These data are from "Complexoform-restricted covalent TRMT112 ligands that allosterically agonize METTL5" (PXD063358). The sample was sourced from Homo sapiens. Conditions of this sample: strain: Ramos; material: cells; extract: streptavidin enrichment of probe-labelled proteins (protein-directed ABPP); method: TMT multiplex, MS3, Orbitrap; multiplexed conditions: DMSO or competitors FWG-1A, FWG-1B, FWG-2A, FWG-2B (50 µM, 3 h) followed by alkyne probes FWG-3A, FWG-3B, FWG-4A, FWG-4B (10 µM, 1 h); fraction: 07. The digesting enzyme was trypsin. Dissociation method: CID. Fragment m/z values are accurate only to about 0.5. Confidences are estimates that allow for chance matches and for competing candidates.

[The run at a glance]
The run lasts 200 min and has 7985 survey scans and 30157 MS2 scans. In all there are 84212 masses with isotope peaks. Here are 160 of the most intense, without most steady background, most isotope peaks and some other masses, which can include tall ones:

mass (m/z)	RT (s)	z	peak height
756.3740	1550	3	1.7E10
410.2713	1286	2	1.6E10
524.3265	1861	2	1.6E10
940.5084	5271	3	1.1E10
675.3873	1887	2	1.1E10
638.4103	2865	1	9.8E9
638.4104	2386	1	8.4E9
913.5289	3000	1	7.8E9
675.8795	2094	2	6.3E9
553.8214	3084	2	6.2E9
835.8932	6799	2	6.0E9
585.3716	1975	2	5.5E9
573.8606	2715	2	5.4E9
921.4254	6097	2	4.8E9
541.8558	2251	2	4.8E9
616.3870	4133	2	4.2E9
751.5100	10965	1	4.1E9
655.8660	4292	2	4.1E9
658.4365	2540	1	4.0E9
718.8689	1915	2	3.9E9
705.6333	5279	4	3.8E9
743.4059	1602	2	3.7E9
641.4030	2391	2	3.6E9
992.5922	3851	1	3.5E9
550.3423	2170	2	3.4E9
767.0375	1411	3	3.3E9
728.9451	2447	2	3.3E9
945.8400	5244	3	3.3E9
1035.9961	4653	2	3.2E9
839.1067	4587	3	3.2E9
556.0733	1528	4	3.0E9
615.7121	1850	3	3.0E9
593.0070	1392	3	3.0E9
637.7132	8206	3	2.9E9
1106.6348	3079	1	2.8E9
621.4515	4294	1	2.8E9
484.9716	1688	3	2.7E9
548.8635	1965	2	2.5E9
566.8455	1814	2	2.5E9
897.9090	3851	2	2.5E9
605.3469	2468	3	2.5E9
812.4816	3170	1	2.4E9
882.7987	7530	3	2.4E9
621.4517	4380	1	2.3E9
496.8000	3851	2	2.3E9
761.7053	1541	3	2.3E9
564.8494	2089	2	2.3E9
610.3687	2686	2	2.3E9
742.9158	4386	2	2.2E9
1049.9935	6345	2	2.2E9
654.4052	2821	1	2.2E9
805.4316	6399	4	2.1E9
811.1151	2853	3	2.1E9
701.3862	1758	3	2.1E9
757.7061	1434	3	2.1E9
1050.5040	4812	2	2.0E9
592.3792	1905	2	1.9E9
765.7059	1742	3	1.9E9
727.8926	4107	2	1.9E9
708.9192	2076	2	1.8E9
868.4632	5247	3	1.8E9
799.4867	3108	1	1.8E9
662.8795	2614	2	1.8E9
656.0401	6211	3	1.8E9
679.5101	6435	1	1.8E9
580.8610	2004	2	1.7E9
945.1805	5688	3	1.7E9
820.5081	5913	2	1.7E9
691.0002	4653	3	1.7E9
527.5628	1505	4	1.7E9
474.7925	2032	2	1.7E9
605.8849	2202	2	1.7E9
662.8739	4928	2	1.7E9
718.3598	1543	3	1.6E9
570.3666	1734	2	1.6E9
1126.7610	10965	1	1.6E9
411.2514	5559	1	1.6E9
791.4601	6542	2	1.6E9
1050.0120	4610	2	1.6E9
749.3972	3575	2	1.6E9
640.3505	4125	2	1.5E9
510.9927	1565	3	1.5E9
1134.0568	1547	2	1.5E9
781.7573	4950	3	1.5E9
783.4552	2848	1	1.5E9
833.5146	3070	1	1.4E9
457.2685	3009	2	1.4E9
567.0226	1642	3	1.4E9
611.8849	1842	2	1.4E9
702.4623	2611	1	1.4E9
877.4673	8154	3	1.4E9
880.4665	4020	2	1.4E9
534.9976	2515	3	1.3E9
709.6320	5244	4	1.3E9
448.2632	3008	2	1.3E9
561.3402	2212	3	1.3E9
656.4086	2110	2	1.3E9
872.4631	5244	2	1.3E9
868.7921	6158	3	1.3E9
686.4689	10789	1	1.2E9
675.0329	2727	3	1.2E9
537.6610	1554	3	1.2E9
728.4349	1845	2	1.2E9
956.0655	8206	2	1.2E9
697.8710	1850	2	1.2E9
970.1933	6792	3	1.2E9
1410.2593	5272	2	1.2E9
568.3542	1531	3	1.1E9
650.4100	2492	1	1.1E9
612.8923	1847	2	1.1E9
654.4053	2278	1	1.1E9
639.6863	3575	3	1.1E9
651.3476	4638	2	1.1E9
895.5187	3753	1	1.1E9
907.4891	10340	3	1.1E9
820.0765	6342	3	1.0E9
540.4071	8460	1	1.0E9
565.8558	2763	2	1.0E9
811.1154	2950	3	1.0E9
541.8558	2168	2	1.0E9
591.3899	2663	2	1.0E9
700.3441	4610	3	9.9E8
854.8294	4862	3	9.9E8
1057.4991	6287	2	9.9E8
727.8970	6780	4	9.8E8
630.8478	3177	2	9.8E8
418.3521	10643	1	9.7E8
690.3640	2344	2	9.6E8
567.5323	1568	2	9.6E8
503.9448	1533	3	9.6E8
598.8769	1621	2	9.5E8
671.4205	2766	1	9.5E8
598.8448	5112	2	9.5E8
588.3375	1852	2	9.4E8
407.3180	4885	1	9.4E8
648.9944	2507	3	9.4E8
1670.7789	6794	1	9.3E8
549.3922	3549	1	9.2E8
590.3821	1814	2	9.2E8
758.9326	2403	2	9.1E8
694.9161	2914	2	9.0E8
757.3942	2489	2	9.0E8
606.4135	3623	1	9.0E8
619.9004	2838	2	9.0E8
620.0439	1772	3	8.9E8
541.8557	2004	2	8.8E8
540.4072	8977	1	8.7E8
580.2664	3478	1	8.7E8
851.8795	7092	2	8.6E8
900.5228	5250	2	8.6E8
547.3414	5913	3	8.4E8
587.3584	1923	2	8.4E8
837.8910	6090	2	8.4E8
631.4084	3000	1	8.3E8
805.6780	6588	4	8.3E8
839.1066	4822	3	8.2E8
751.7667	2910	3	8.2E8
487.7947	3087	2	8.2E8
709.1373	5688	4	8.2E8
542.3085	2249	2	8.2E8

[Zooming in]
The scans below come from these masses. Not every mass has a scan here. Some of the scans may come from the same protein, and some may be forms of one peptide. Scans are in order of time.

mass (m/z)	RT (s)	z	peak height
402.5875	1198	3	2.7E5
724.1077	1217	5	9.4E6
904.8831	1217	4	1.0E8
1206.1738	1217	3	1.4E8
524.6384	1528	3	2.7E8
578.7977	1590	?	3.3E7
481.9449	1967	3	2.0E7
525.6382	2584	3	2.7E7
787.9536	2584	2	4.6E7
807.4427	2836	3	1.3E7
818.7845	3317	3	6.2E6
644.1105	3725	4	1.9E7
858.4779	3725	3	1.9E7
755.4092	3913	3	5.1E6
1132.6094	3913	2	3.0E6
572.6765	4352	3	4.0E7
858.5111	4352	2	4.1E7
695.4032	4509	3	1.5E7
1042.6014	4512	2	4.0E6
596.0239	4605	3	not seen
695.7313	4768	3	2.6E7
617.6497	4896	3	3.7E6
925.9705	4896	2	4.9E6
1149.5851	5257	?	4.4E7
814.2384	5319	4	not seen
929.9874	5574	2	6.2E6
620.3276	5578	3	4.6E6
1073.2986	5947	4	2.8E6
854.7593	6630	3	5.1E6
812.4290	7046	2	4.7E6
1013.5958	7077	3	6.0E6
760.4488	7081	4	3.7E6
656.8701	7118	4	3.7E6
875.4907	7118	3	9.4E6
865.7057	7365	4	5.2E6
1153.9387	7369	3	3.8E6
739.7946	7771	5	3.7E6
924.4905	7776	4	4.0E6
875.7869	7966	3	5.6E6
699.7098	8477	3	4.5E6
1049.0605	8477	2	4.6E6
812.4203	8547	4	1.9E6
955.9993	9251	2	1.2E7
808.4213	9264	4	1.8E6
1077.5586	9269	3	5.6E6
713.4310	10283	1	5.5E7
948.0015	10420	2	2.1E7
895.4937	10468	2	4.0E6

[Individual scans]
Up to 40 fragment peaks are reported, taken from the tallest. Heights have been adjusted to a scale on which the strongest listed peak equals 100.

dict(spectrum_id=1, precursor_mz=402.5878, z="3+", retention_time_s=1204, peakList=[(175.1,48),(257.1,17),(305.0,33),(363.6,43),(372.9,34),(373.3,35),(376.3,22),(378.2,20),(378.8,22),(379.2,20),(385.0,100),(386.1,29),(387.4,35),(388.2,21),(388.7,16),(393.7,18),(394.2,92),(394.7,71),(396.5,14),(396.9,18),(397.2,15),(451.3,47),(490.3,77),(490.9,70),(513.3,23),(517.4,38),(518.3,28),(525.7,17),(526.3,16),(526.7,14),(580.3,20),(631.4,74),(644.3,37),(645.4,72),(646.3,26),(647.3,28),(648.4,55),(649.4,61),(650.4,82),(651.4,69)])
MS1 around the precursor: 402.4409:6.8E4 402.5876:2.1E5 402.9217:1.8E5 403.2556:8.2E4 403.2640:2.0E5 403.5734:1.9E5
Rank 1: unassigned

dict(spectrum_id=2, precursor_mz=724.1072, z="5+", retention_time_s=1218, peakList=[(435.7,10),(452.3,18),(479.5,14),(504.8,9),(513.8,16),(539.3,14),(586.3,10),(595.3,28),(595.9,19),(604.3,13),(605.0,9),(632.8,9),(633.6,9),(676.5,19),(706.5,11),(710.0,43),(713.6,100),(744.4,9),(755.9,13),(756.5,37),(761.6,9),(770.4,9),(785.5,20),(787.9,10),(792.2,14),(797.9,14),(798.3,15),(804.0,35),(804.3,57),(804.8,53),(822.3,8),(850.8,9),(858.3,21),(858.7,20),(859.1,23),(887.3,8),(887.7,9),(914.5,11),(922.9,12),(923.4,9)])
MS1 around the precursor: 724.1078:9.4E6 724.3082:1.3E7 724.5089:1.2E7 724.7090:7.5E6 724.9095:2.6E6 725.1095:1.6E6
Rank 1: [TMTpro]-GSYGSGGSSYGSGGGSYGSGGGGGGHGSYGSGSSSGGYR
Conf.: good, 90%
Lower-ranked matches: none
Annotated peaks:
452.3: y(4)+
539.3: y(5)+
756.5: b(5)+
770.4: y(8)+
804.3: y(29)+++
822.3: y(19)++
850.8: y(20)++
914.5: y(10)+
922.9: y(22)++

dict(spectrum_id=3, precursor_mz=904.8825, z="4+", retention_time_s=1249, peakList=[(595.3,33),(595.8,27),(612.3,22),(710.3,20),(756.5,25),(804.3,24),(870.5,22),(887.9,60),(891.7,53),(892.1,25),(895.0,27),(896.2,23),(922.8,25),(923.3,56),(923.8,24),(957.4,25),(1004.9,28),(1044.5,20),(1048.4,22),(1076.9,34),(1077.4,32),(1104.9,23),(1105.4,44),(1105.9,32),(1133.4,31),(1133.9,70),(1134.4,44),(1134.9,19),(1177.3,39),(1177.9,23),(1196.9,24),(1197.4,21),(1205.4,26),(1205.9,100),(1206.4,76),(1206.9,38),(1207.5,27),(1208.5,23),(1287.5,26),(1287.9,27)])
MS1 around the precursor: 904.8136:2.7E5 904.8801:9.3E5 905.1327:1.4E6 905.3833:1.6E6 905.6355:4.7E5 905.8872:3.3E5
The same neutral mass as scan 2, at another charge. The peaks in common include that scan's b(5)+, y(22)++ and y(29)+++.
Rank 1: [TMTpro]-GSYGSGGSSYGSGGGSYGSGGGGGGHGSYGSGSSSGGYR
Conf.: good, 90%
Lower-ranked matches: none
Annotated peaks:
612.3: b(3)+
756.5: b(5)+
804.3: y(29)+++
870.5: b(7)+
923.3: y(22)++
957.4: b(8)+
1004.9: y(23)++
1044.5: b(9)+ or b(22)++
1048.4: y(24)++
1076.9: y(25)++
1077.4: y(11)+
1105.4: y(26)++
1133.9: y(27)++
1177.3: y(28)++
1205.9: y(29)++
1287.5: y(30)++

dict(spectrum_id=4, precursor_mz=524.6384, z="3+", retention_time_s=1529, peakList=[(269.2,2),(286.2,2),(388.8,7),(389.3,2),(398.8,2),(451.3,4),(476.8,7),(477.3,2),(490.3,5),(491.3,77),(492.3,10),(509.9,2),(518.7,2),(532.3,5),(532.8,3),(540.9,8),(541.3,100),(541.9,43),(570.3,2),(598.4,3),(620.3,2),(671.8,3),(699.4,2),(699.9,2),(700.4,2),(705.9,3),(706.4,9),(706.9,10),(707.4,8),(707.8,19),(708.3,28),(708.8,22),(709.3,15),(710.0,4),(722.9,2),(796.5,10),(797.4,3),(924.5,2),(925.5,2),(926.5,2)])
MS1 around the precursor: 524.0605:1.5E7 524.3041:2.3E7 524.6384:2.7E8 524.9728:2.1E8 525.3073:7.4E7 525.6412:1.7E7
Rank 1: [TMTpro]-ADERPTFK[TMTpro]
Conf.: firm, 99%
Lower-ranked matches: none
Annotated peaks:
388.8: b(4)++
451.3: y(1)+
476.8: y(5)++
491.3: b(2)+
492.3: b(2)+ iso1
532.3: y(6)-H2O++
541.3: y(6)++
598.4: y(2)+
620.3: b(3)+
699.4: y(3)+
796.5: y(4)+
797.4: y(4)+ iso1

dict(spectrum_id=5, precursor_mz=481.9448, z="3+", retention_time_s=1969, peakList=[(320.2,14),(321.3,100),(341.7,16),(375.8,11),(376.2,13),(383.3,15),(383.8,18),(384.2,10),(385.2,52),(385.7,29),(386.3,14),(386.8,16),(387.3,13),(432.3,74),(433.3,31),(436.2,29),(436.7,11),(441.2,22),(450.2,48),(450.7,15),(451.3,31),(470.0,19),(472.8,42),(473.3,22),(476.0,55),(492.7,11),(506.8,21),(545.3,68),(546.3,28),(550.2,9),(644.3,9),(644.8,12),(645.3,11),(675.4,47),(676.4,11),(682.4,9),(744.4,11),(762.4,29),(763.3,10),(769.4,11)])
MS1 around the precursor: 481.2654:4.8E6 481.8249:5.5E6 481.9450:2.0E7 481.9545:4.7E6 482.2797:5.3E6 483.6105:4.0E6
Rank 1: [TMTpro]-QLESHLSLGR
Conf.: firm, 99%
Lower-ranked matches: none
Annotated peaks:
341.7: y(6)++
385.2: y(7)++
432.3: y(4)+
450.7: b(5)++
476.0: precursor-H2O+++
506.8: b(6)++ or y(9)++
545.3: y(5)+
550.2: b(7)++
675.4: b(3)+
676.4: b(3)+ iso1
682.4: y(6)+
744.4: b(4)-H2O+
762.4: b(4)+
763.3: b(4)+ iso1
769.4: y(7)+

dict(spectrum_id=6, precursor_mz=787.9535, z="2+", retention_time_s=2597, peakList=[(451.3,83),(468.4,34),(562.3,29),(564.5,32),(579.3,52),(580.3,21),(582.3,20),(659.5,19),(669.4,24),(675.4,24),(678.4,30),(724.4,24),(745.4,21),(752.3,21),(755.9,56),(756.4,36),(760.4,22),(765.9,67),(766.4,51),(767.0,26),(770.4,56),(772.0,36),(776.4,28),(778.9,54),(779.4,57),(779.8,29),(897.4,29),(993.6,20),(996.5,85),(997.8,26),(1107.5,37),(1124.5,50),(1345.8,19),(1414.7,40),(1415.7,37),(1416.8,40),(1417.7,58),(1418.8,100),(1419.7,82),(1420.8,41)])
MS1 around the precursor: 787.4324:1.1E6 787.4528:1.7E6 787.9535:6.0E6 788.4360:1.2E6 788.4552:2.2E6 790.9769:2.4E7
Rank 1: [TMTpro]-YNSDLVQK[TMTpro]
Conf.: firm, 99%
Lower-ranked matches: none
Annotated peaks:
451.3: y(1)+
562.3: y(2)-NH3+
579.3: y(2)+
580.3: y(2)+ iso1
582.3: b(2)+
669.4: b(3)+
678.4: y(3)+
779.4: precursor-H2O++
897.4: b(5)+
993.6: y(6)+
996.5: b(6)+
1107.5: y(7)+
1124.5: b(7)+

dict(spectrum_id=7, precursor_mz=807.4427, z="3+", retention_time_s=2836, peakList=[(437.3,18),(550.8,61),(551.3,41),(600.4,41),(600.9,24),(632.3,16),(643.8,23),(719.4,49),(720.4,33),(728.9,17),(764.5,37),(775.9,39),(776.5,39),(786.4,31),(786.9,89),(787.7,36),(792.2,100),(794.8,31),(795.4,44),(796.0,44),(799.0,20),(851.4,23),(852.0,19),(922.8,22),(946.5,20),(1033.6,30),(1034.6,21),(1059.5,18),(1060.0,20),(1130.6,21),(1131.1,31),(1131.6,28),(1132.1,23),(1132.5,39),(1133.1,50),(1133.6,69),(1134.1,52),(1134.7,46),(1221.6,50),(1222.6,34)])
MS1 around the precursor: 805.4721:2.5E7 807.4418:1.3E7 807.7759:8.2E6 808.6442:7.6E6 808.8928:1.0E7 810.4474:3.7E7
Rank 1: [TMTpro]-RQGVQVQVSTSNISSLEGAR
Conf.: firm, 99%
Lower-ranked matches: none
Annotated peaks:
437.3: b(5)++
550.8: b(7)++
600.4: b(8)++
632.3: y(6)+
643.8: b(9)++
719.4: y(7)+
728.9: b(11)-H2O++
795.4: b(12)++
851.4: b(13)++
946.5: y(9)+
1033.6: y(10)+
1034.6: y(10)+ iso1
1060.0: b(17)++
1221.6: y(12)+
1222.6: y(12)+ iso1

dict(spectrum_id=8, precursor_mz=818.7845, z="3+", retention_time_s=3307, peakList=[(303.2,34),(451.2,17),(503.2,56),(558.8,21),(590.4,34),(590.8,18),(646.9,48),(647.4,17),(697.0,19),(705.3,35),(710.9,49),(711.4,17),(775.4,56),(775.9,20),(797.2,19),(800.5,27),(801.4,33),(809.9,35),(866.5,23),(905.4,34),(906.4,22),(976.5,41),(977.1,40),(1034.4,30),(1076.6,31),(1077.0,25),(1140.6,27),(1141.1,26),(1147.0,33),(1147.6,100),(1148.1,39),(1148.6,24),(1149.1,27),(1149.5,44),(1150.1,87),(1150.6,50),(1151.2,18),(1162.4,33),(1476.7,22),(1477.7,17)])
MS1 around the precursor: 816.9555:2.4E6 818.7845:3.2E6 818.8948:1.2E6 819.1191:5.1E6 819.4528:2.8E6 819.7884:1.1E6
Rank 1: [TMTpro]-K[TMTpro]QISNLQQ[Deamidated]SISDAEQR
Conf.: good, 90%
Lower-ranked matches: none
Annotated peaks:
303.2: y(2)+
503.2: y(4)+
590.4: b(5)++
646.9: b(6)++
705.3: y(6)+
710.9: b(7)++
775.4: b(8)++
801.4: y(7)-NH3+
809.9: b(9)-H2O++
866.5: b(10)-H2O++
905.4: y(8)+
906.4: y(8)+ iso1
976.5: b(12)++
1034.4: y(9)+
1076.6: b(14)++
1140.6: b(15)++
1162.4: y(10)+
1476.7: y(13)+
1477.7: y(13)+ iso1

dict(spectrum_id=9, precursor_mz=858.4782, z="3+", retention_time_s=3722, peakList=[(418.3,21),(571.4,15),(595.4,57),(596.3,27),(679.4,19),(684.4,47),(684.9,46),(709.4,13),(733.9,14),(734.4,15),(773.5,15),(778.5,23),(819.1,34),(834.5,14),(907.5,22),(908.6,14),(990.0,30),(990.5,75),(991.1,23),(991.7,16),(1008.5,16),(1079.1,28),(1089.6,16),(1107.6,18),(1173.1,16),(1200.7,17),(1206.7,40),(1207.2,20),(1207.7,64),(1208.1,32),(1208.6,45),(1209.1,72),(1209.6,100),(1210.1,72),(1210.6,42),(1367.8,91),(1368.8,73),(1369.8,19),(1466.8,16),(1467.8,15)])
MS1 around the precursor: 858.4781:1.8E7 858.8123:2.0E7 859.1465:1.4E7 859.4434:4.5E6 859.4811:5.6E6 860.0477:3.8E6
Rank 1: [TMTpro]-ITC[Carbamidomethyl]VETVVPEK[TMTpro]NPPPER
Conf.: firm, 99%
Lower-ranked matches: none
Annotated peaks:
418.3: b(1)+
571.4: y(7)++
595.4: y(5)+
596.3: y(5)+ iso1
679.4: b(3)+
684.4: y(9)++
709.4: y(6)+
734.4: y(10)++
778.5: b(4)+
907.5: b(5)+
908.6: b(5)+ iso1
990.0: b(12)++
1008.5: b(6)+
1079.1: y(16)++
1089.6: b(7)-H2O+
1107.6: b(7)+
1206.7: b(8)+
1367.8: y(9)+
1368.8: y(9)+ iso1
1466.8: y(10)+
1467.8: y(10)+ iso1

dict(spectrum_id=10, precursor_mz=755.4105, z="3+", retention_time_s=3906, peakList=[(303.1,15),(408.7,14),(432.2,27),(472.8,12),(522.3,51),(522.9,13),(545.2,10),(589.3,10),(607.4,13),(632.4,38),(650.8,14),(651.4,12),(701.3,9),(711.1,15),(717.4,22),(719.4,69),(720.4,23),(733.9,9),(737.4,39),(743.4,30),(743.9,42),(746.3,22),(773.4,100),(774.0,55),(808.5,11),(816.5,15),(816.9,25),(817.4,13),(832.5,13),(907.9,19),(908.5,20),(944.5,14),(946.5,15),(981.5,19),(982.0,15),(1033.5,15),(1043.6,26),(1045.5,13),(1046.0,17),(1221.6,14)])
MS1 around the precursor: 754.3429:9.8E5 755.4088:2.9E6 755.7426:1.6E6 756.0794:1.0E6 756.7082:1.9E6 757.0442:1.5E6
Against scan 7, the neutral mass is about 156.10 Da lighter. Shared peaks include that scan's y(6)+, y(7)+, y(9)+, y(10)+ and y(12)+. Moved by the same mass, divided by the ion's charge: that scan's b(8)++ to 522.3 (b(7)++ here), b(13)++ to 773.4 (b(12)++ here).
Rank 1: [TMTpro]-QGVQVQVSTSNISSLEGAR
Conf.: firm, 99%
Lower-ranked matches: none
Annotated peaks:
303.1: y(3)+
432.2: y(4)+
522.3: b(7)++
545.2: y(5)+
589.3: b(3)+
607.4: b(9)-H2O++
632.4: y(6)+
650.8: b(10)-H2O++
701.3: y(7)-H2O+
717.4: b(4)+
719.4: y(7)+
720.4: y(7)+ iso1
773.4: b(12)++
816.5: b(5)+
816.9: b(13)++
832.5: y(8)+
944.5: b(6)+
946.5: y(9)+
981.5: b(16)++
1033.5: y(10)+
1043.6: b(7)+
1046.0: b(18)++
1221.6: y(12)+

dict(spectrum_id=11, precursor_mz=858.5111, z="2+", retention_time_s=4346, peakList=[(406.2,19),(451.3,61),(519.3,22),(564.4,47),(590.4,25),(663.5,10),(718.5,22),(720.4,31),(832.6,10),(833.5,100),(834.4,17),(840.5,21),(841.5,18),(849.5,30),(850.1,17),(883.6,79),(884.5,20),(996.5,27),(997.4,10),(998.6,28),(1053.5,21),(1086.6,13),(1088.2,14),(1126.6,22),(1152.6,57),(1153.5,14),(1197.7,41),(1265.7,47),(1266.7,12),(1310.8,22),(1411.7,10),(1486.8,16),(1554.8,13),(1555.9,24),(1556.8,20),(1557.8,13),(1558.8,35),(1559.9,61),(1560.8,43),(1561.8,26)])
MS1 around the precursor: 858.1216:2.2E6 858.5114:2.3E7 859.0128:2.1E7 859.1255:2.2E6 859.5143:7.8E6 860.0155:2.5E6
Rank 1: [TMTpro]-TIAQDYGVLK[TMTpro]
Conf.: firm, 99%
Lower-ranked matches: none
Annotated peaks:
406.2: b(1)+
451.3: y(1)+
519.3: b(2)+
564.4: y(2)+
590.4: b(3)+
663.5: y(3)+
718.5: b(4)+
720.4: y(4)+
833.5: b(5)+
834.4: b(5)+ iso1
849.5: precursor-H2O++
883.6: y(5)+
884.5: y(5)+ iso1
996.5: b(6)+
997.4: b(6)+ iso1
998.6: y(6)+
1053.5: b(7)+
1126.6: y(7)+
1152.6: b(8)+
1153.5: b(8)+ iso1
1197.7: y(8)+
1265.7: b(9)+
1266.7: b(9)+ iso1
1310.8: y(9)+

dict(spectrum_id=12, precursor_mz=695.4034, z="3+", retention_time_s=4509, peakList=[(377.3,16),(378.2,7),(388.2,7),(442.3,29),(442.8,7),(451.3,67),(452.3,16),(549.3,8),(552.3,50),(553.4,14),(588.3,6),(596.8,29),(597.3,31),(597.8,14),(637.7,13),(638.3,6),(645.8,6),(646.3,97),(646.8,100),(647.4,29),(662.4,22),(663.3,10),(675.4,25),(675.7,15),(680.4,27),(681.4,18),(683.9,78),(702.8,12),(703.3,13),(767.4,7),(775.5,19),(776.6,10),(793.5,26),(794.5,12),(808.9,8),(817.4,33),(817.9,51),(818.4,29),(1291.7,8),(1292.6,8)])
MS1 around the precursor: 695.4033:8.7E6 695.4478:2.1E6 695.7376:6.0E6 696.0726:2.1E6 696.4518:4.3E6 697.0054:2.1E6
Rank 1: [TMTpro]-FLEQQNQVLQTK[TMTpro]
Conf.: good, 90%
Lower-ranked matches: none
Annotated peaks:
451.3: y(1)+
552.3: y(2)+
553.4: y(2)+ iso1
597.3: b(7)++
646.8: b(8)++
662.4: y(3)-H2O+
663.3: y(3)-H2O+ iso1
680.4: y(3)+
703.3: b(9)++
767.4: b(10)++
775.5: y(4)-H2O+
776.6: y(4)-H2O+ iso1
793.5: y(4)+
817.9: b(11)++
1291.7: b(8)+
1292.6: b(8)+ iso1

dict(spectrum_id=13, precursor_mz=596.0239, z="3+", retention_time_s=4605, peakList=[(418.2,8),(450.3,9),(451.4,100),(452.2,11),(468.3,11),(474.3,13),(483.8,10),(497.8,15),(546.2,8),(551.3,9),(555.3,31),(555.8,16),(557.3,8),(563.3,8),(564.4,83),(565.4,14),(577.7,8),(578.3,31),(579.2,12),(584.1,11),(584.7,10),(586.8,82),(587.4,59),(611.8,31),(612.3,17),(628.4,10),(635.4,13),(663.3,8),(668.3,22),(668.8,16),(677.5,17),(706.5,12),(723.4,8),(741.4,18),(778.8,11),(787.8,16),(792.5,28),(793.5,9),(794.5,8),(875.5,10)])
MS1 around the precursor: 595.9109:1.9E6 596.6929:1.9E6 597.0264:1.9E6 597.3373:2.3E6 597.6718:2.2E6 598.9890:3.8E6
Rank 1: DK[TMTpro]DFAIDIIK[TMTpro]
Conf.: firm, 98%
Lower-ranked matches: none
Annotated peaks:
451.4: y(1)+
452.2: y(1)+ iso1
497.8: b(6)++
555.3: b(7)++
564.4: y(2)+
565.4: y(2)+ iso1
611.8: b(8)++
635.4: a(3)+
663.3: b(3)+
668.3: b(9)++
677.5: y(3)+
792.5: y(4)+
793.5: y(4)+ iso1

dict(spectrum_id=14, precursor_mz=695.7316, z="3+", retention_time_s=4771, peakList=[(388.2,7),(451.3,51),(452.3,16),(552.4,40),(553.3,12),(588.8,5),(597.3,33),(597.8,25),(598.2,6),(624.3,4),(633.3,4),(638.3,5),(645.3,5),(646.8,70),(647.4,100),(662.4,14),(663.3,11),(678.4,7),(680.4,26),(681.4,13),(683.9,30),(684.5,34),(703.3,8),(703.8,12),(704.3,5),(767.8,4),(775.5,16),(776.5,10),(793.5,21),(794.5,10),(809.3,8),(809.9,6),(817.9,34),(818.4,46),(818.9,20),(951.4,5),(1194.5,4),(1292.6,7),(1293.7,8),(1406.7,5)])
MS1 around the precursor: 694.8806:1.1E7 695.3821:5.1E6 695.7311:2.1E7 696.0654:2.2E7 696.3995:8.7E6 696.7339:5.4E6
Rank 1: [TMTpro]-FLEQQ[Deamidated]NQVLQTK[TMTpro]
Conf.: tentative, 40%
Lower-ranked matches: [TMTpro]-FLEQ[Deamidated]QNQVLQTK[TMTpro] (speculative, 35%); [TMTpro]-FLEQQN[Deamidated]QVLQTK[TMTpro] (speculative, 10%)
Annotated peaks for the leading candidate:
451.3: y(1)+
552.4: y(2)+
553.3: y(2)+ iso1
597.3: b(7)++
646.8: b(8)++
662.4: y(3)-H2O+
680.4: y(3)+
681.4: y(3)+ iso1
703.8: b(9)++
775.5: y(4)-H2O+
793.5: y(4)+
818.4: b(11)++
951.4: b(5)+
1292.6: b(8)+

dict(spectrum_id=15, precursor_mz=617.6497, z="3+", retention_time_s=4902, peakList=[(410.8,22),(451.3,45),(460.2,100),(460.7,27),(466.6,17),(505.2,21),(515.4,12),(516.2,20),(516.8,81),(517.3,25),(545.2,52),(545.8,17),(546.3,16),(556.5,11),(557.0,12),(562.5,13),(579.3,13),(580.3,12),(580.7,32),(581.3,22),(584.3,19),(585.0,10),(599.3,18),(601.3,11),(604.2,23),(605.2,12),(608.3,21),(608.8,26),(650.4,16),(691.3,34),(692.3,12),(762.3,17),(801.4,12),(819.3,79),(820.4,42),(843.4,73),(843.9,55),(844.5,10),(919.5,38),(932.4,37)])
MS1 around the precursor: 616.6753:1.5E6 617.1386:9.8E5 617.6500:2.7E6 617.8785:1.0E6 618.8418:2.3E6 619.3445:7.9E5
Rank 1: [TMTpro]-LNC[Carbamidomethyl]QVIGASVDSHF
Conf.: firm, 99%
Lower-ranked matches: none
Annotated peaks:
466.6: y(9)++
505.2: y(4)+
516.8: y(10)++
545.2: b(7)++
581.3: b(8)++
604.2: y(5)+
605.2: y(5)+ iso1
691.3: y(6)+
762.3: y(7)+
801.4: y(8)-H2O+
819.3: y(8)+
843.4: b(13)++
919.5: b(5)+
932.4: y(9)+

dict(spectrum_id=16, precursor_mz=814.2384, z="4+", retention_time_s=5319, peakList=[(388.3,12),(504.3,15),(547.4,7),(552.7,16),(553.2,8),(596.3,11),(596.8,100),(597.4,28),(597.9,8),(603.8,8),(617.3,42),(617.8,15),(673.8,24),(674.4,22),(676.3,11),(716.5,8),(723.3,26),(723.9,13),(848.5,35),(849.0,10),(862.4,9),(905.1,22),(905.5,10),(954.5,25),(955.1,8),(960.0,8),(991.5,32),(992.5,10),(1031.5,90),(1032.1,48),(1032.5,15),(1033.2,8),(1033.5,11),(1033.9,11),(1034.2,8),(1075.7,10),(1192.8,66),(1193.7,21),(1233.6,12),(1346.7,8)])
Rank 1: [TMTpro]-EIEGEEIEIVLAK[TMTpro]PPDK[TMTpro]K[TMTpro]
Conf.: firm, 99%
Lower-ranked matches: none
Annotated peaks:
547.4: b(2)+
552.7: b(7)++
596.8: y(5)++
617.3: b(8)++
673.8: b(9)++
676.3: b(3)+
723.3: b(10)++
848.5: y(7)++
862.4: b(5)+
905.1: y(8)++
954.5: y(9)++
991.5: b(6)+
992.5: b(6)+ iso1
1031.5: b(13)++
1075.7: y(11)++
1192.8: y(5)+
1193.7: y(5)+ iso1
1233.6: b(8)+
1346.7: b(9)+

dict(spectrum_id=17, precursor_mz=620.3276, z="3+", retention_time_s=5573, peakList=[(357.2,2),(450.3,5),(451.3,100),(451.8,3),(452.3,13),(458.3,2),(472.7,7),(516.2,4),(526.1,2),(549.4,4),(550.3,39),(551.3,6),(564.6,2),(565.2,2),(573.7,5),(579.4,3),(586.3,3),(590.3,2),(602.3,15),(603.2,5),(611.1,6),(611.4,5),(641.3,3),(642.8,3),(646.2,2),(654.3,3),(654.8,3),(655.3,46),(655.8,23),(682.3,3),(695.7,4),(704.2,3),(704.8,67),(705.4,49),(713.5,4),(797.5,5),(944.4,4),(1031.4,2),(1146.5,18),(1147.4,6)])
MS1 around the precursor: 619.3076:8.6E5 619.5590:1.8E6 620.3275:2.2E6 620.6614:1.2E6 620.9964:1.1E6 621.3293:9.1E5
Rank 1: [TMTpro]-TEFDFSDYVK[TMTpro]
Conf.: firm, 99%
Lower-ranked matches: none
Annotated peaks:
357.2: y(3)++
451.3: y(1)+
458.3: y(5)++
472.7: b(5)++
516.2: b(6)++
550.3: y(2)+
551.3: y(2)+ iso1
573.7: b(7)++
646.2: b(8)-H2O++
655.3: b(8)++
682.3: b(3)+
704.8: b(9)++
713.5: y(3)+
797.5: b(4)+
944.4: b(5)+
1031.4: b(6)+
1146.5: b(7)+
1147.4: b(7)+ iso1

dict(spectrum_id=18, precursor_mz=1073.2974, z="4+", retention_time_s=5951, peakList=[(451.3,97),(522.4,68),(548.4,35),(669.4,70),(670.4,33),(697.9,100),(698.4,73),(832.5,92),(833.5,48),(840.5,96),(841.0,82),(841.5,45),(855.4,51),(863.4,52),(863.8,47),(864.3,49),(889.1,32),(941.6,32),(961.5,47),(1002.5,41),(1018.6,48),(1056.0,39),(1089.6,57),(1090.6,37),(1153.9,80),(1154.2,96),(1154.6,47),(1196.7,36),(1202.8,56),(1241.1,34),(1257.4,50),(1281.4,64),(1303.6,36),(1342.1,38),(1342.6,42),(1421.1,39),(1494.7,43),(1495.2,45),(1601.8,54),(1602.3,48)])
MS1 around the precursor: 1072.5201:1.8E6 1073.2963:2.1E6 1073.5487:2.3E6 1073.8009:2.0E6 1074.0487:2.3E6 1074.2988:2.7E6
Rank 1: [TMTpro]-K[TMTpro]TPEGDASPSTPEENETTTTSAFTIQEYFAK[TMTpro]
Conf.: firm, 99%
Lower-ranked matches: none
Annotated peaks:
451.3: y(1)+
522.4: y(2)+
669.4: y(3)+
670.4: y(3)+ iso1
697.9: b(8)++
832.5: y(4)+
833.5: y(4)+ iso1
840.5: b(11)++
855.4: y(12)++
889.1: b(12)++
961.5: y(5)+
1089.6: y(6)+
1090.6: y(6)+ iso1
1202.8: y(7)+
1241.1: b(18)++
1303.6: y(8)+
1342.1: b(20)++
1421.1: b(22)++
1494.7: b(23)++
1601.8: b(25)++

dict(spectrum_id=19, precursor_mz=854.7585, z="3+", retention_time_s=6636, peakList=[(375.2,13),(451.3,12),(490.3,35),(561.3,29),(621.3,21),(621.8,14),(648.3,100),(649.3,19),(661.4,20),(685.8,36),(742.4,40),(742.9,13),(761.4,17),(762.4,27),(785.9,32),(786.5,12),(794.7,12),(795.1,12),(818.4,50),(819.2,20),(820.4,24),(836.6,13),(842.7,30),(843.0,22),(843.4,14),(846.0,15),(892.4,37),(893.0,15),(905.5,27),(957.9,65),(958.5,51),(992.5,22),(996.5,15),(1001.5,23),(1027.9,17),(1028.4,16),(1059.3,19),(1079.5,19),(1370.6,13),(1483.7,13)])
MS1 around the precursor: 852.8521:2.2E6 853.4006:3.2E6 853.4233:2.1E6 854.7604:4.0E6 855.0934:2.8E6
Rank 1: [TMTpro]-QDLTSFNMELSSSGISADLSR
Conf.: firm, 99%
Lower-ranked matches: none
Annotated peaks:
375.2: y(3)+
490.3: y(4)+
561.3: y(5)+
621.3: b(8)++
648.3: y(6)+
649.3: y(6)+ iso1
661.4: b(3)+
685.8: b(9)++
742.4: b(10)++
761.4: y(7)+
762.4: b(4)+
785.9: b(11)++
818.4: y(8)+
820.4: b(12)-H2O++
905.5: y(9)+
957.9: b(15)++
992.5: y(10)+
996.5: b(6)+
1001.5: b(16)++
1027.9: b(17)-H2O++
1079.5: y(11)+
1370.6: b(9)+
1483.7: b(10)+

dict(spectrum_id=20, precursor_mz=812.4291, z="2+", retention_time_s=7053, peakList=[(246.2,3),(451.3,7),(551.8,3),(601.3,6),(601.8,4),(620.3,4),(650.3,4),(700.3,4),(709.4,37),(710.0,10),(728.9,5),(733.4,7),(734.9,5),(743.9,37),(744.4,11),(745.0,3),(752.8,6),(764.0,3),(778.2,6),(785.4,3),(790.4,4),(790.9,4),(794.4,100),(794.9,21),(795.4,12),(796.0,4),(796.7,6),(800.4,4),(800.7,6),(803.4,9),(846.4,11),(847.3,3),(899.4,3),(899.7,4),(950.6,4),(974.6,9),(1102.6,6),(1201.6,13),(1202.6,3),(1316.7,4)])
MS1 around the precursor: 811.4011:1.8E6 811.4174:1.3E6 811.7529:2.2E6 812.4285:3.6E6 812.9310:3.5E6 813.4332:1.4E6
Rank 1: [TMTpro]-WELLQQVDTST
Conf.: good, 90%
Lower-ranked matches: none
Annotated peaks:
620.3: b(2)+
650.3: y(6)+
733.4: b(3)+
778.2: y(7)+
803.4: precursor-H2O++
846.4: b(4)+
847.3: b(4)+ iso1
974.6: b(5)+
1102.6: b(6)+
1201.6: b(7)+
1202.6: b(7)+ iso1
1316.7: b(8)+

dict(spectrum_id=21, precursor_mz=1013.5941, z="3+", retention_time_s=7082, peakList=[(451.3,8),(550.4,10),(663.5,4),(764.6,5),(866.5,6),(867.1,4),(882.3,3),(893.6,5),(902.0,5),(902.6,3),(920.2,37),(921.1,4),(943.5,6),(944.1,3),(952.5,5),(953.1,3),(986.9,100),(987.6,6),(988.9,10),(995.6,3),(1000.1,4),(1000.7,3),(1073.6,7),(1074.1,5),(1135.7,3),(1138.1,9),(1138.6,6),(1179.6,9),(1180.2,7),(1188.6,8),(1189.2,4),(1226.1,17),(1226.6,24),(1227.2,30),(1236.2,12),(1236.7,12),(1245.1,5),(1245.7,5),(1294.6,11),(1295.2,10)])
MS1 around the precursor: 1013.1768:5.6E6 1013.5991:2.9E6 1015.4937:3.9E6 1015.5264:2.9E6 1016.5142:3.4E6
Rank 1: [TMTpro]-LQK[TMTpro]PVEIAEDATLEETLVK[TMTpro]
Conf.: good, 90%
Lower-ranked matches: none
Annotated peaks:
451.3: y(1)+
550.4: y(2)+
663.5: y(3)+
764.6: y(4)+
866.5: b(10)++
893.6: y(5)+
902.0: b(11)++
943.5: b(12)-H2O++
952.5: b(12)++
1000.1: b(13)-H2O++
1073.6: b(14)++
1135.7: y(7)+
1138.1: b(15)++
1179.6: b(16)-H2O++
1188.6: b(16)++
1236.2: b(17)-H2O++
1236.7: y(8)+
1245.1: b(17)++
1294.6: b(18)++

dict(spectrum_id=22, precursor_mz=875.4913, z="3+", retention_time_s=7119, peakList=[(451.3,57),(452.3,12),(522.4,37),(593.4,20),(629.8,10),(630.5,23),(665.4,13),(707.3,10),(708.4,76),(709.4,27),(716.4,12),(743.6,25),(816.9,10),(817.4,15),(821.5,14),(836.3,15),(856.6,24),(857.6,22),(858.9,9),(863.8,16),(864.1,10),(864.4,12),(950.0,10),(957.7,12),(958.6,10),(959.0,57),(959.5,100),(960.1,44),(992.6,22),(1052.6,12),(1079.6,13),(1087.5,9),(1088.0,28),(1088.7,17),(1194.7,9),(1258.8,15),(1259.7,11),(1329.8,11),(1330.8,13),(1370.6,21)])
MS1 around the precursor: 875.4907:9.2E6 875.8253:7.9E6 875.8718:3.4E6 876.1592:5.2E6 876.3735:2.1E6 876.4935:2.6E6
Rank 1: [TMTpro]-VLIIITDGEATDSGNIDAAK[TMTpro]
Conf.: firm, 99%
Lower-ranked matches: none
Annotated peaks:
451.3: y(1)+
452.3: y(1)+ iso1
522.4: y(2)+
593.4: y(3)+
630.5: b(3)+
665.4: b(10)++
708.4: y(4)+
709.4: y(4)+ iso1
716.4: b(11)++
743.6: b(4)+
817.4: b(13)++
821.5: y(5)+
856.6: b(5)+
950.0: b(16)-H2O++
957.7: b(6)+
959.5: b(16)++
992.6: y(7)+
1079.6: y(8)+
1088.0: b(19)++
1194.7: y(9)+
1258.8: b(9)+
1259.7: b(9)+ iso1
1329.8: b(10)+

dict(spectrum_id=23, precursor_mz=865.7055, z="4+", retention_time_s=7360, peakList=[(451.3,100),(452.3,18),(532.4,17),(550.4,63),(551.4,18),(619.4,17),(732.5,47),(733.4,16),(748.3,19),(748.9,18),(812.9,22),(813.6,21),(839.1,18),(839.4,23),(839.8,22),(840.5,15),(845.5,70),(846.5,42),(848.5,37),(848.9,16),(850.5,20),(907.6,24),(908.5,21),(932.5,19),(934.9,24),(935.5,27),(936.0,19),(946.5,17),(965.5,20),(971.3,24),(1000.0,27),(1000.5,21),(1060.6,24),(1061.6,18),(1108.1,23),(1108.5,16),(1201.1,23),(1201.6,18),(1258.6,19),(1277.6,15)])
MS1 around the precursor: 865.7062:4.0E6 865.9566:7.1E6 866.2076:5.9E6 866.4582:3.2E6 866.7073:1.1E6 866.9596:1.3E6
Rank 1: [TMTpro]-GGLSLLSQGESEESSAQGSALFLGGNEVK[TMTpro]
Conf.: firm, 99%
Lower-ranked matches: none
Annotated peaks:
451.3: y(1)+
452.3: y(1)+ iso1
532.4: b(3)+
550.4: y(2)+
551.4: y(2)+ iso1
619.4: b(4)+
732.5: b(5)+
733.4: b(5)+ iso1
839.1: y(14)-H2O++
845.5: b(6)+
846.5: b(6)+ iso1
848.5: y(14)++
850.5: y(5)+
907.6: y(6)+
932.5: b(7)+
935.5: y(16)++
1000.0: y(17)++
1060.6: b(8)+
1061.6: b(8)+ iso1
1201.1: y(21)++
1277.6: b(23)++

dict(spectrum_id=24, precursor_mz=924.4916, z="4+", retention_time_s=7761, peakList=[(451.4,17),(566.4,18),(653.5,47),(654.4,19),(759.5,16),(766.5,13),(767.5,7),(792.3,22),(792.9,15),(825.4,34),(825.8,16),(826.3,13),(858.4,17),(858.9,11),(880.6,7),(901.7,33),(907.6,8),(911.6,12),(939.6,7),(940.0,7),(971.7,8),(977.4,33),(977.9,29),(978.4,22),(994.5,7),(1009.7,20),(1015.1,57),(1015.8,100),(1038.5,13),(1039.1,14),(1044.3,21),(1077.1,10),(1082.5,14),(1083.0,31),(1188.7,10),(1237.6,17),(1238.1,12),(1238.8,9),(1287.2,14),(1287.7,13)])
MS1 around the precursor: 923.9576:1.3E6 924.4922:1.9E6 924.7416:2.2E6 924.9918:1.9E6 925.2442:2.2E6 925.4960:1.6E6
Rank 1: [TMTpro]-DLIDEGHAATQLVNQLHDVVVENNLSDK[TMTpro]
Conf.: good, 90%
Lower-ranked matches: none
Annotated peaks:
451.4: y(1)+
566.4: y(2)+
653.5: y(3)+
654.4: y(3)+ iso1
766.5: y(4)+
767.5: y(4)+ iso1
792.3: b(19)+++
825.4: b(20)+++
858.4: b(21)+++
880.6: y(5)+
939.6: b(23)+++
977.4: b(24)+++
994.5: y(6)+
1044.3: b(26)+++
1082.5: b(27)+++
1237.6: b(20)++
1287.2: b(21)++

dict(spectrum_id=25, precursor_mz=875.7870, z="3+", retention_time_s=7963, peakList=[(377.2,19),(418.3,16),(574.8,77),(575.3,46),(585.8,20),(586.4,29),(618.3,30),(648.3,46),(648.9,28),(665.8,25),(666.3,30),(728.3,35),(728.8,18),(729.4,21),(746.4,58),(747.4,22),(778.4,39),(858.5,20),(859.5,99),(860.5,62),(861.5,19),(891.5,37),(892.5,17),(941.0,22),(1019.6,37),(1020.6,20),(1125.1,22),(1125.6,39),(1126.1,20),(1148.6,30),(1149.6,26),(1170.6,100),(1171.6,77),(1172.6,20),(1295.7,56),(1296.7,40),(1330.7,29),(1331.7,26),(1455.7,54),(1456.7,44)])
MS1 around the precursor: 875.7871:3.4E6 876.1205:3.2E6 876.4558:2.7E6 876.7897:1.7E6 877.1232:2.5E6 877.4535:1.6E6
Rank 1: [TMTpro]-IGSSELQEFC[Carbamidomethyl]PTILQQLDSR
Conf.: firm, 99%
Lower-ranked matches: none
Annotated peaks:
377.2: y(3)+
418.3: b(1)+
574.8: b(8)++
585.8: y(10)++
618.3: y(5)+
648.3: b(9)++
665.8: y(11)++
728.3: b(10)++
746.4: y(6)+
747.4: y(6)+ iso1
778.4: b(5)+
859.5: y(7)+
860.5: y(7)+ iso1
891.5: b(6)+
892.5: b(6)+ iso1
941.0: b(14)++
1019.6: b(7)+
1020.6: b(7)+ iso1
1125.6: b(17)++
1148.6: b(8)+
1149.6: b(8)+ iso1
1170.6: y(10)+
1171.6: y(10)+ iso1
1295.7: b(9)+
1296.7: b(9)+ iso1
1330.7: y(11)+
1331.7: y(11)+ iso1
1455.7: b(10)+
1456.7: b(10)+ iso1

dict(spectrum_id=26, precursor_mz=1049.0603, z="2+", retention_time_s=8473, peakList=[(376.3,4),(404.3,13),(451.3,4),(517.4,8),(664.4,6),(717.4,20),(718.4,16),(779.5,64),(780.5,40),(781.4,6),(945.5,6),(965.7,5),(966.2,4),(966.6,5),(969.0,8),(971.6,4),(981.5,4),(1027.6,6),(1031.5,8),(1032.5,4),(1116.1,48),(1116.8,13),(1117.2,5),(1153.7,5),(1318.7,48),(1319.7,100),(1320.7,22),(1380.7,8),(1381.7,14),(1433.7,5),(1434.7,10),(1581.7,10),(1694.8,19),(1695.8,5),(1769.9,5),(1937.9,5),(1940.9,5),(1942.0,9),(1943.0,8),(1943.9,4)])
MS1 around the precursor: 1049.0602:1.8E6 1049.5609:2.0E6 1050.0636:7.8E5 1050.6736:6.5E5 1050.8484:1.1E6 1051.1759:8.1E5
Rank 1: [TMTpro]-VLFDPFELDTSVTPGR
Conf.: good, 90%
Lower-ranked matches: none
Annotated peaks:
376.3: a(1)+
404.3: b(1)+
517.4: b(2)+
664.4: b(3)+
717.4: y(7)+
779.5: b(4)+
780.5: b(4)+ iso1
945.5: y(9)+
1318.7: y(12)+
1380.7: b(9)+
1433.7: y(13)+

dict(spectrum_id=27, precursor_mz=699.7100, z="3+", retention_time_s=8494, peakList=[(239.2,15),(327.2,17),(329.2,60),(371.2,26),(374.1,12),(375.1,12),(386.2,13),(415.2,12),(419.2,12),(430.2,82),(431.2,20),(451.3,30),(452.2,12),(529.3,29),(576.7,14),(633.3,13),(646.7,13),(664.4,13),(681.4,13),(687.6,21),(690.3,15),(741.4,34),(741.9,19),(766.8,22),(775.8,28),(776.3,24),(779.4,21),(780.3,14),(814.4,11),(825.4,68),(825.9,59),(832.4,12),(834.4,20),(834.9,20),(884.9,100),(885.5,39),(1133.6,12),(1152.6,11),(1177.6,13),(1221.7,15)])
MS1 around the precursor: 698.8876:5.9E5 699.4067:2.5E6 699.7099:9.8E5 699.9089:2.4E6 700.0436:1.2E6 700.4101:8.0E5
Rank 1: [TMTpro]-VLFDPFELDTSVTPGR
Conf.: firm, 99%
Lower-ranked matches: none
Annotated peaks:
329.2: y(3)+
430.2: y(4)+
431.2: y(4)+ iso1
529.3: y(5)+
633.3: b(8)++
664.4: b(3)+
741.4: b(10)++
779.4: b(4)+
814.4: y(8)-H2O+
825.4: b(12)-H2O++
832.4: y(8)+
834.4: b(12)++
884.9: b(13)++
1152.6: b(7)+
1221.7: y(11)+

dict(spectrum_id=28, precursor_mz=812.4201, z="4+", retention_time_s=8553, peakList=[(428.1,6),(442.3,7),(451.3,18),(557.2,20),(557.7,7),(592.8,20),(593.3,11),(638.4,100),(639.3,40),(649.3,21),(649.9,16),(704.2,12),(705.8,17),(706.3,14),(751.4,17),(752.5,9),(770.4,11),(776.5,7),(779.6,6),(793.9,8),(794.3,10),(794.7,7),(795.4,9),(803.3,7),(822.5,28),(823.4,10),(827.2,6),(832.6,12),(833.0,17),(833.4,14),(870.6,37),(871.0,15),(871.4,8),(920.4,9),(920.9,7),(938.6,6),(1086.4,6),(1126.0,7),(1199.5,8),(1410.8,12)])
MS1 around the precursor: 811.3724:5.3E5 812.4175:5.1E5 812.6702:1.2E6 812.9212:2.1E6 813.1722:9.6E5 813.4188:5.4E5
Rank 1: [TMTpro]-M[Oxidation]TEFGNLALIDQDAGQEDGVAIPLPGVR
Conf.: tentative, 60%
Lower-ranked matches: other (tentative, 40%)
Annotated peaks:
428.1: y(4)+
557.2: b(7)++
592.8: b(8)++
638.4: y(6)+
639.3: y(6)+ iso1
649.3: b(9)++
704.2: y(14)++
705.8: b(10)++
751.4: y(7)+
752.5: y(7)+ iso1
822.5: y(8)+
823.4: y(8)+ iso1
920.4: b(14)++
1126.0: b(18)-H2O++
1410.8: b(10)+

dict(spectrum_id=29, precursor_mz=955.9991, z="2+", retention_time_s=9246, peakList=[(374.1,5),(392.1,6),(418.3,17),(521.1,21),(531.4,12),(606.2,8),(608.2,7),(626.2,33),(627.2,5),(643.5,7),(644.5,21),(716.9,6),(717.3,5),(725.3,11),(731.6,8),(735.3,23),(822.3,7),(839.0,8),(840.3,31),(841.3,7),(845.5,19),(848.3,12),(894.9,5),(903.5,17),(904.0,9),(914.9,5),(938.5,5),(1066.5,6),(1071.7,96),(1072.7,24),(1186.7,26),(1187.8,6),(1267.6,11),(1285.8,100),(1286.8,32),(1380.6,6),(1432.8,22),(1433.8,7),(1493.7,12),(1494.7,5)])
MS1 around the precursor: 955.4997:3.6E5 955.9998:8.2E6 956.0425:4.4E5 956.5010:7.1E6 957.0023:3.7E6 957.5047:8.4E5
Rank 1: [TMTpro]-ILLSNILDVM[Oxidation]DEES
Conf.: firm, 99%
Lower-ranked matches: none
Annotated peaks:
418.3: b(1)+
531.4: b(2)+
608.2: y(5)-H2O+
626.2: y(5)+
627.2: y(5)+ iso1
644.5: b(3)+
725.3: y(6)+
731.6: b(4)+
822.3: y(7)-H2O+
840.3: y(7)+
841.3: y(7)+ iso1
845.5: b(5)+
1066.5: y(9)+
1071.7: b(7)+
1072.7: b(7)+ iso1
1186.7: b(8)+
1187.8: b(8)+ iso1
1267.6: y(11)+
1285.8: b(9)+
1286.8: b(9)+ iso1
1380.6: y(12)+
1432.8: b(10)+
1433.8: b(10)+ iso1
1493.7: y(13)+
1494.7: y(13)+ iso1

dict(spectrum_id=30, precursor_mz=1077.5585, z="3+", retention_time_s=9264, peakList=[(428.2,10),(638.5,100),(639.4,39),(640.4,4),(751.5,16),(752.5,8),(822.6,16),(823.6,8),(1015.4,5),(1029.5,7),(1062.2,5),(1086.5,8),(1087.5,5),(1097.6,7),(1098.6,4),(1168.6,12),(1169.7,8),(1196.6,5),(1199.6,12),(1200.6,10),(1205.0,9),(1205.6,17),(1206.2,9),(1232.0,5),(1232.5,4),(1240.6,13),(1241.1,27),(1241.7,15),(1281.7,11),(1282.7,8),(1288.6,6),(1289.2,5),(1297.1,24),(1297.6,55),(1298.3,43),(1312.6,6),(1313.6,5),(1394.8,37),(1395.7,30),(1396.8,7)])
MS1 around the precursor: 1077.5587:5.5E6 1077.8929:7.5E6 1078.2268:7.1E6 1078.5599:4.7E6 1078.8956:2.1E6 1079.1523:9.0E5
Rank 1: [TMTpro]-MTEFGNLALIDQDAGQEDGVAIPLPGVR
Conf.: good, 90%
Lower-ranked matches: none
Annotated peaks:
428.2: y(4)+
638.5: y(6)+
639.4: y(6)+ iso1
751.5: y(7)+
752.5: y(7)+ iso1
822.6: y(8)+
823.6: y(8)+ iso1
1097.6: b(7)+
1098.6: b(7)+ iso1
1168.6: b(8)+
1169.7: b(8)+ iso1
1205.6: b(20)++
1240.6: b(21)++
1281.7: b(9)+
1282.7: b(9)+ iso1
1297.6: b(22)++
1394.8: b(10)+
1395.7: b(10)+ iso1

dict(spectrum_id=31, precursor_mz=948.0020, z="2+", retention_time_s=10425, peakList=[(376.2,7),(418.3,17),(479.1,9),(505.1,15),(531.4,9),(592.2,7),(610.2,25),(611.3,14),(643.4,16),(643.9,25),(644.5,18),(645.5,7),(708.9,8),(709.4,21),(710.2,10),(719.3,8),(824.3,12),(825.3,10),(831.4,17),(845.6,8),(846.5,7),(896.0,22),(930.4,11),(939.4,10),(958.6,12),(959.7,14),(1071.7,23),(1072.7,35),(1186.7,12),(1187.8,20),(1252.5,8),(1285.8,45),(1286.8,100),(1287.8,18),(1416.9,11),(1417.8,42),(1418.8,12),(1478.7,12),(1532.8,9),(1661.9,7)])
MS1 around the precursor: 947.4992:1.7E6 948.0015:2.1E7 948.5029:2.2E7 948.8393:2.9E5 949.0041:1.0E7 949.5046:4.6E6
Against scan 29, the neutral mass is about 15.99 Da lighter. Recurring here: scan 29's b(1)+, b(2)+, b(3)+, b(5)+, b(7)+, b(8)+ and b(9)+. Moved by the same mass: scan 29's b(10)+ to 1416.9, y(5)+ to 610.2, y(6)+ to 709.4, y(7)+ to 824.3.
Rank 1: [TMTpro]-ILLSNILDVMDEES
Conf.: firm, 99%
Lower-ranked matches: none
Annotated peaks:
418.3: b(1)+
479.1: y(4)+
531.4: b(2)+
592.2: y(5)-H2O+
610.2: y(5)+
644.5: b(3)+
645.5: b(3)+ iso1
709.4: y(6)+
824.3: y(7)+
845.6: b(5)+
958.6: b(6)+
1071.7: b(7)+
1186.7: b(8)+
1285.8: b(9)+
1416.9: b(10)+

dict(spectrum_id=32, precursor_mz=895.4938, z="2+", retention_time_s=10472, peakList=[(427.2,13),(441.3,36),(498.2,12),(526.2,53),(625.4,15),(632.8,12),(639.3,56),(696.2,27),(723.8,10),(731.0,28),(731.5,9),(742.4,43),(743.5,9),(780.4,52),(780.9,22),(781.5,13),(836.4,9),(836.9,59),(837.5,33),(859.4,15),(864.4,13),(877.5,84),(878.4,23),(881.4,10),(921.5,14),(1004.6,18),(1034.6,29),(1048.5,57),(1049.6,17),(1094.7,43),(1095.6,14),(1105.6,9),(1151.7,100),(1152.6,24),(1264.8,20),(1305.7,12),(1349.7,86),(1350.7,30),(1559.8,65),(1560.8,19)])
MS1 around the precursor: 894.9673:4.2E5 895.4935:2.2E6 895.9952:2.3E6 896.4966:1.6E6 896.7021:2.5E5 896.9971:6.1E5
Rank 1: no confident match

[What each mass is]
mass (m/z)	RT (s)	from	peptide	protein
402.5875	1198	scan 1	not assigned	-
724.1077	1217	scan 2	[TMTpro]-GSYGSGGSSYGSGGGSYGSGGGGGGHGSYGSGSSSGGYR	KRT1 (or a close relative), a contaminant
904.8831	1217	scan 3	[TMTpro]-GSYGSGGSSYGSGGGSYGSGGGGGGHGSYGSGSSSGGYR	KRT1 (or a close relative), a contaminant
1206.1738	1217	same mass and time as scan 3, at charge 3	[TMTpro]-GSYGSGGSSYGSGGGSYGSGGGGGGHGSYGSGSSSGGYR	KRT1 (or a close relative), a contaminant
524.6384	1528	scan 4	[TMTpro]-ADERPTFK[TMTpro]	BTK
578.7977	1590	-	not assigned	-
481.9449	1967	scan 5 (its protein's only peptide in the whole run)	[TMTpro]-QLESHLSLGR	PEX11B (rests on one peptide)
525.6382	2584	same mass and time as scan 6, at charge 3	[TMTpro]-YNSDLVQK[TMTpro]	BTK
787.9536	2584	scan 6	[TMTpro]-YNSDLVQK[TMTpro]	BTK
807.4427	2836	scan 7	[TMTpro]-RQGVQVQVSTSNISSLEGAR	FASN
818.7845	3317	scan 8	[TMTpro]-K[TMTpro]QISNLQQ[Deamidated]SISDAEQR	KRT1 (or a close relative), a contaminant
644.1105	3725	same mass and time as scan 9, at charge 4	[TMTpro]-ITC[Carbamidomethyl]VETVVPEK[TMTpro]NPPPER	BTK
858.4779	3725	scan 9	[TMTpro]-ITC[Carbamidomethyl]VETVVPEK[TMTpro]NPPPER	BTK
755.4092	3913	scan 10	[TMTpro]-QGVQVQVSTSNISSLEGAR	FASN
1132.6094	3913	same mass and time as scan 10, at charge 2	[TMTpro]-QGVQVQVSTSNISSLEGAR	FASN
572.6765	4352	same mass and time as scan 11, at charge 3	[TMTpro]-TIAQDYGVLK[TMTpro]	PRDX1
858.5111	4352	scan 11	[TMTpro]-TIAQDYGVLK[TMTpro]	PRDX1
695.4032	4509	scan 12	[TMTpro]-FLEQQNQVLQTK[TMTpro]	KRT1 (or a close relative), a contaminant
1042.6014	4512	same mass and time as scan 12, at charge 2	[TMTpro]-FLEQQNQVLQTK[TMTpro]	KRT1 (or a close relative), a contaminant
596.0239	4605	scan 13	DK[TMTpro]DFAIDIIK[TMTpro]	PPA1
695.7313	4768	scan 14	[TMTpro]-FLEQQ[Deamidated]NQVLQTK[TMTpro] (site uncertain)	KRT1 (or a close relative), a contaminant
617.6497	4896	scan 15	[TMTpro]-LNC[Carbamidomethyl]QVIGASVDSHF	PRDX1
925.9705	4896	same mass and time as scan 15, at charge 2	[TMTpro]-LNC[Carbamidomethyl]QVIGASVDSHF	PRDX1
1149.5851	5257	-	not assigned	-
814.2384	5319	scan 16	[TMTpro]-EIEGEEIEIVLAK[TMTpro]PPDK[TMTpro]K[TMTpro]	HNRNPR
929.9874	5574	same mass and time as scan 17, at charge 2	[TMTpro]-TEFDFSDYVK[TMTpro]	ITGAL
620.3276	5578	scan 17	[TMTpro]-TEFDFSDYVK[TMTpro]	ITGAL
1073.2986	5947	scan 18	[TMTpro]-K[TMTpro]TPEGDASPSTPEENETTTTSAFTIQEYFAK[TMTpro]	PINX1
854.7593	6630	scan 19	[TMTpro]-QDLTSFNMELSSSGISADLSR	ITGAL
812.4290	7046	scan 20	[TMTpro]-WELLQQVDTST	KRT1 (or a close relative), a contaminant
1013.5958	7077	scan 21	[TMTpro]-LQK[TMTpro]PVEIAEDATLEETLVK[TMTpro]	PINX1
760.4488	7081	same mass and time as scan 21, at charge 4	[TMTpro]-LQK[TMTpro]PVEIAEDATLEETLVK[TMTpro]	PINX1
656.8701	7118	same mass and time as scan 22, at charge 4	[TMTpro]-VLIIITDGEATDSGNIDAAK[TMTpro]	ITGAL
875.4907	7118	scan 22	[TMTpro]-VLIIITDGEATDSGNIDAAK[TMTpro]	ITGAL
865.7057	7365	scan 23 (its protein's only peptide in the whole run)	[TMTpro]-GGLSLLSQGESEESSAQGSALFLGGNEVK[TMTpro]	EDRF1 (rests on one peptide)
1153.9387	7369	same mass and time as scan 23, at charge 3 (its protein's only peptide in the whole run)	[TMTpro]-GGLSLLSQGESEESSAQGSALFLGGNEVK[TMTpro]	EDRF1 (rests on one peptide)
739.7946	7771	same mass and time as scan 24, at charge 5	[TMTpro]-DLIDEGHAATQLVNQLHDVVVENNLSDK[TMTpro]	RFC4
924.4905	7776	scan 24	[TMTpro]-DLIDEGHAATQLVNQLHDVVVENNLSDK[TMTpro]	RFC4
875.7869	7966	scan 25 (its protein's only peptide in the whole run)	[TMTpro]-IGSSELQEFC[Carbamidomethyl]PTILQQLDSR	SLC39A14 (rests on one peptide)
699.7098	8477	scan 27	[TMTpro]-VLFDPFELDTSVTPGR	PWP2
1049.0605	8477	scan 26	[TMTpro]-VLFDPFELDTSVTPGR	PWP2
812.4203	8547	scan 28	[TMTpro]-M[Oxidation]TEFGNLALIDQDAGQEDGVAIPLPGVR (uncertain)	PWP2, if the peptide is right
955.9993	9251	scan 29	[TMTpro]-ILLSNILDVM[Oxidation]DEES	BTK
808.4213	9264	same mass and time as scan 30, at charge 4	[TMTpro]-MTEFGNLALIDQDAGQEDGVAIPLPGVR	PWP2
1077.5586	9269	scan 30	[TMTpro]-MTEFGNLALIDQDAGQEDGVAIPLPGVR	PWP2
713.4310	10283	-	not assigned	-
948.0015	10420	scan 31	[TMTpro]-ILLSNILDVMDEES	BTK
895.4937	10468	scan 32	not assigned	-

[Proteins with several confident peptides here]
- Scans 2, 3, 8, 12, 14 and 20: 4 peptides of Keratin, type II cytoskeletal 1 (KRT1, P04264), a common contaminant. These scans cover residues 200-222, 417-432 and 550-588 of its 644 residues. 1 of the peptides could also come from a close relative.
- Scans 4, 6, 9, 29 and 31: 4 peptides of Tyrosine-protein kinase BTK (BTK, Q06187). These scans cover residues 61-77, 134-141 and 638-659 of its 659 residues.
- Scans 7 and 10: 2 peptides of Fatty acid synthase (FASN, P49327). These scans cover residues 1934-1953 of its 2511 residues.
- Scans 11 and 15: 2 peptides of Peroxiredoxin-1 (PRDX1, Q06830). These scans cover residues 69-82 and 111-120 of its 199 residues.
- Scans 17, 19 and 22: 3 peptides of Integrin alpha-L (ITGAL, P20701). These scans cover residues 204-213, 258-277 and 340-360 of its 1170 residues.
- Scans 18 and 21: 2 peptides of PIN2/TERF1-interacting telomerase inhibitor 1 (PINX1, Q96BK5). These scans cover residues 154-184 and 302-320 of its 328 residues.
- Scans 26, 27 and 30: 2 peptides of Periodic tryptophan protein 2 homolog (PWP2, Q15269). These scans cover residues 663-690 and 734-749 of its 919 residues. Scan 28 may belong here too.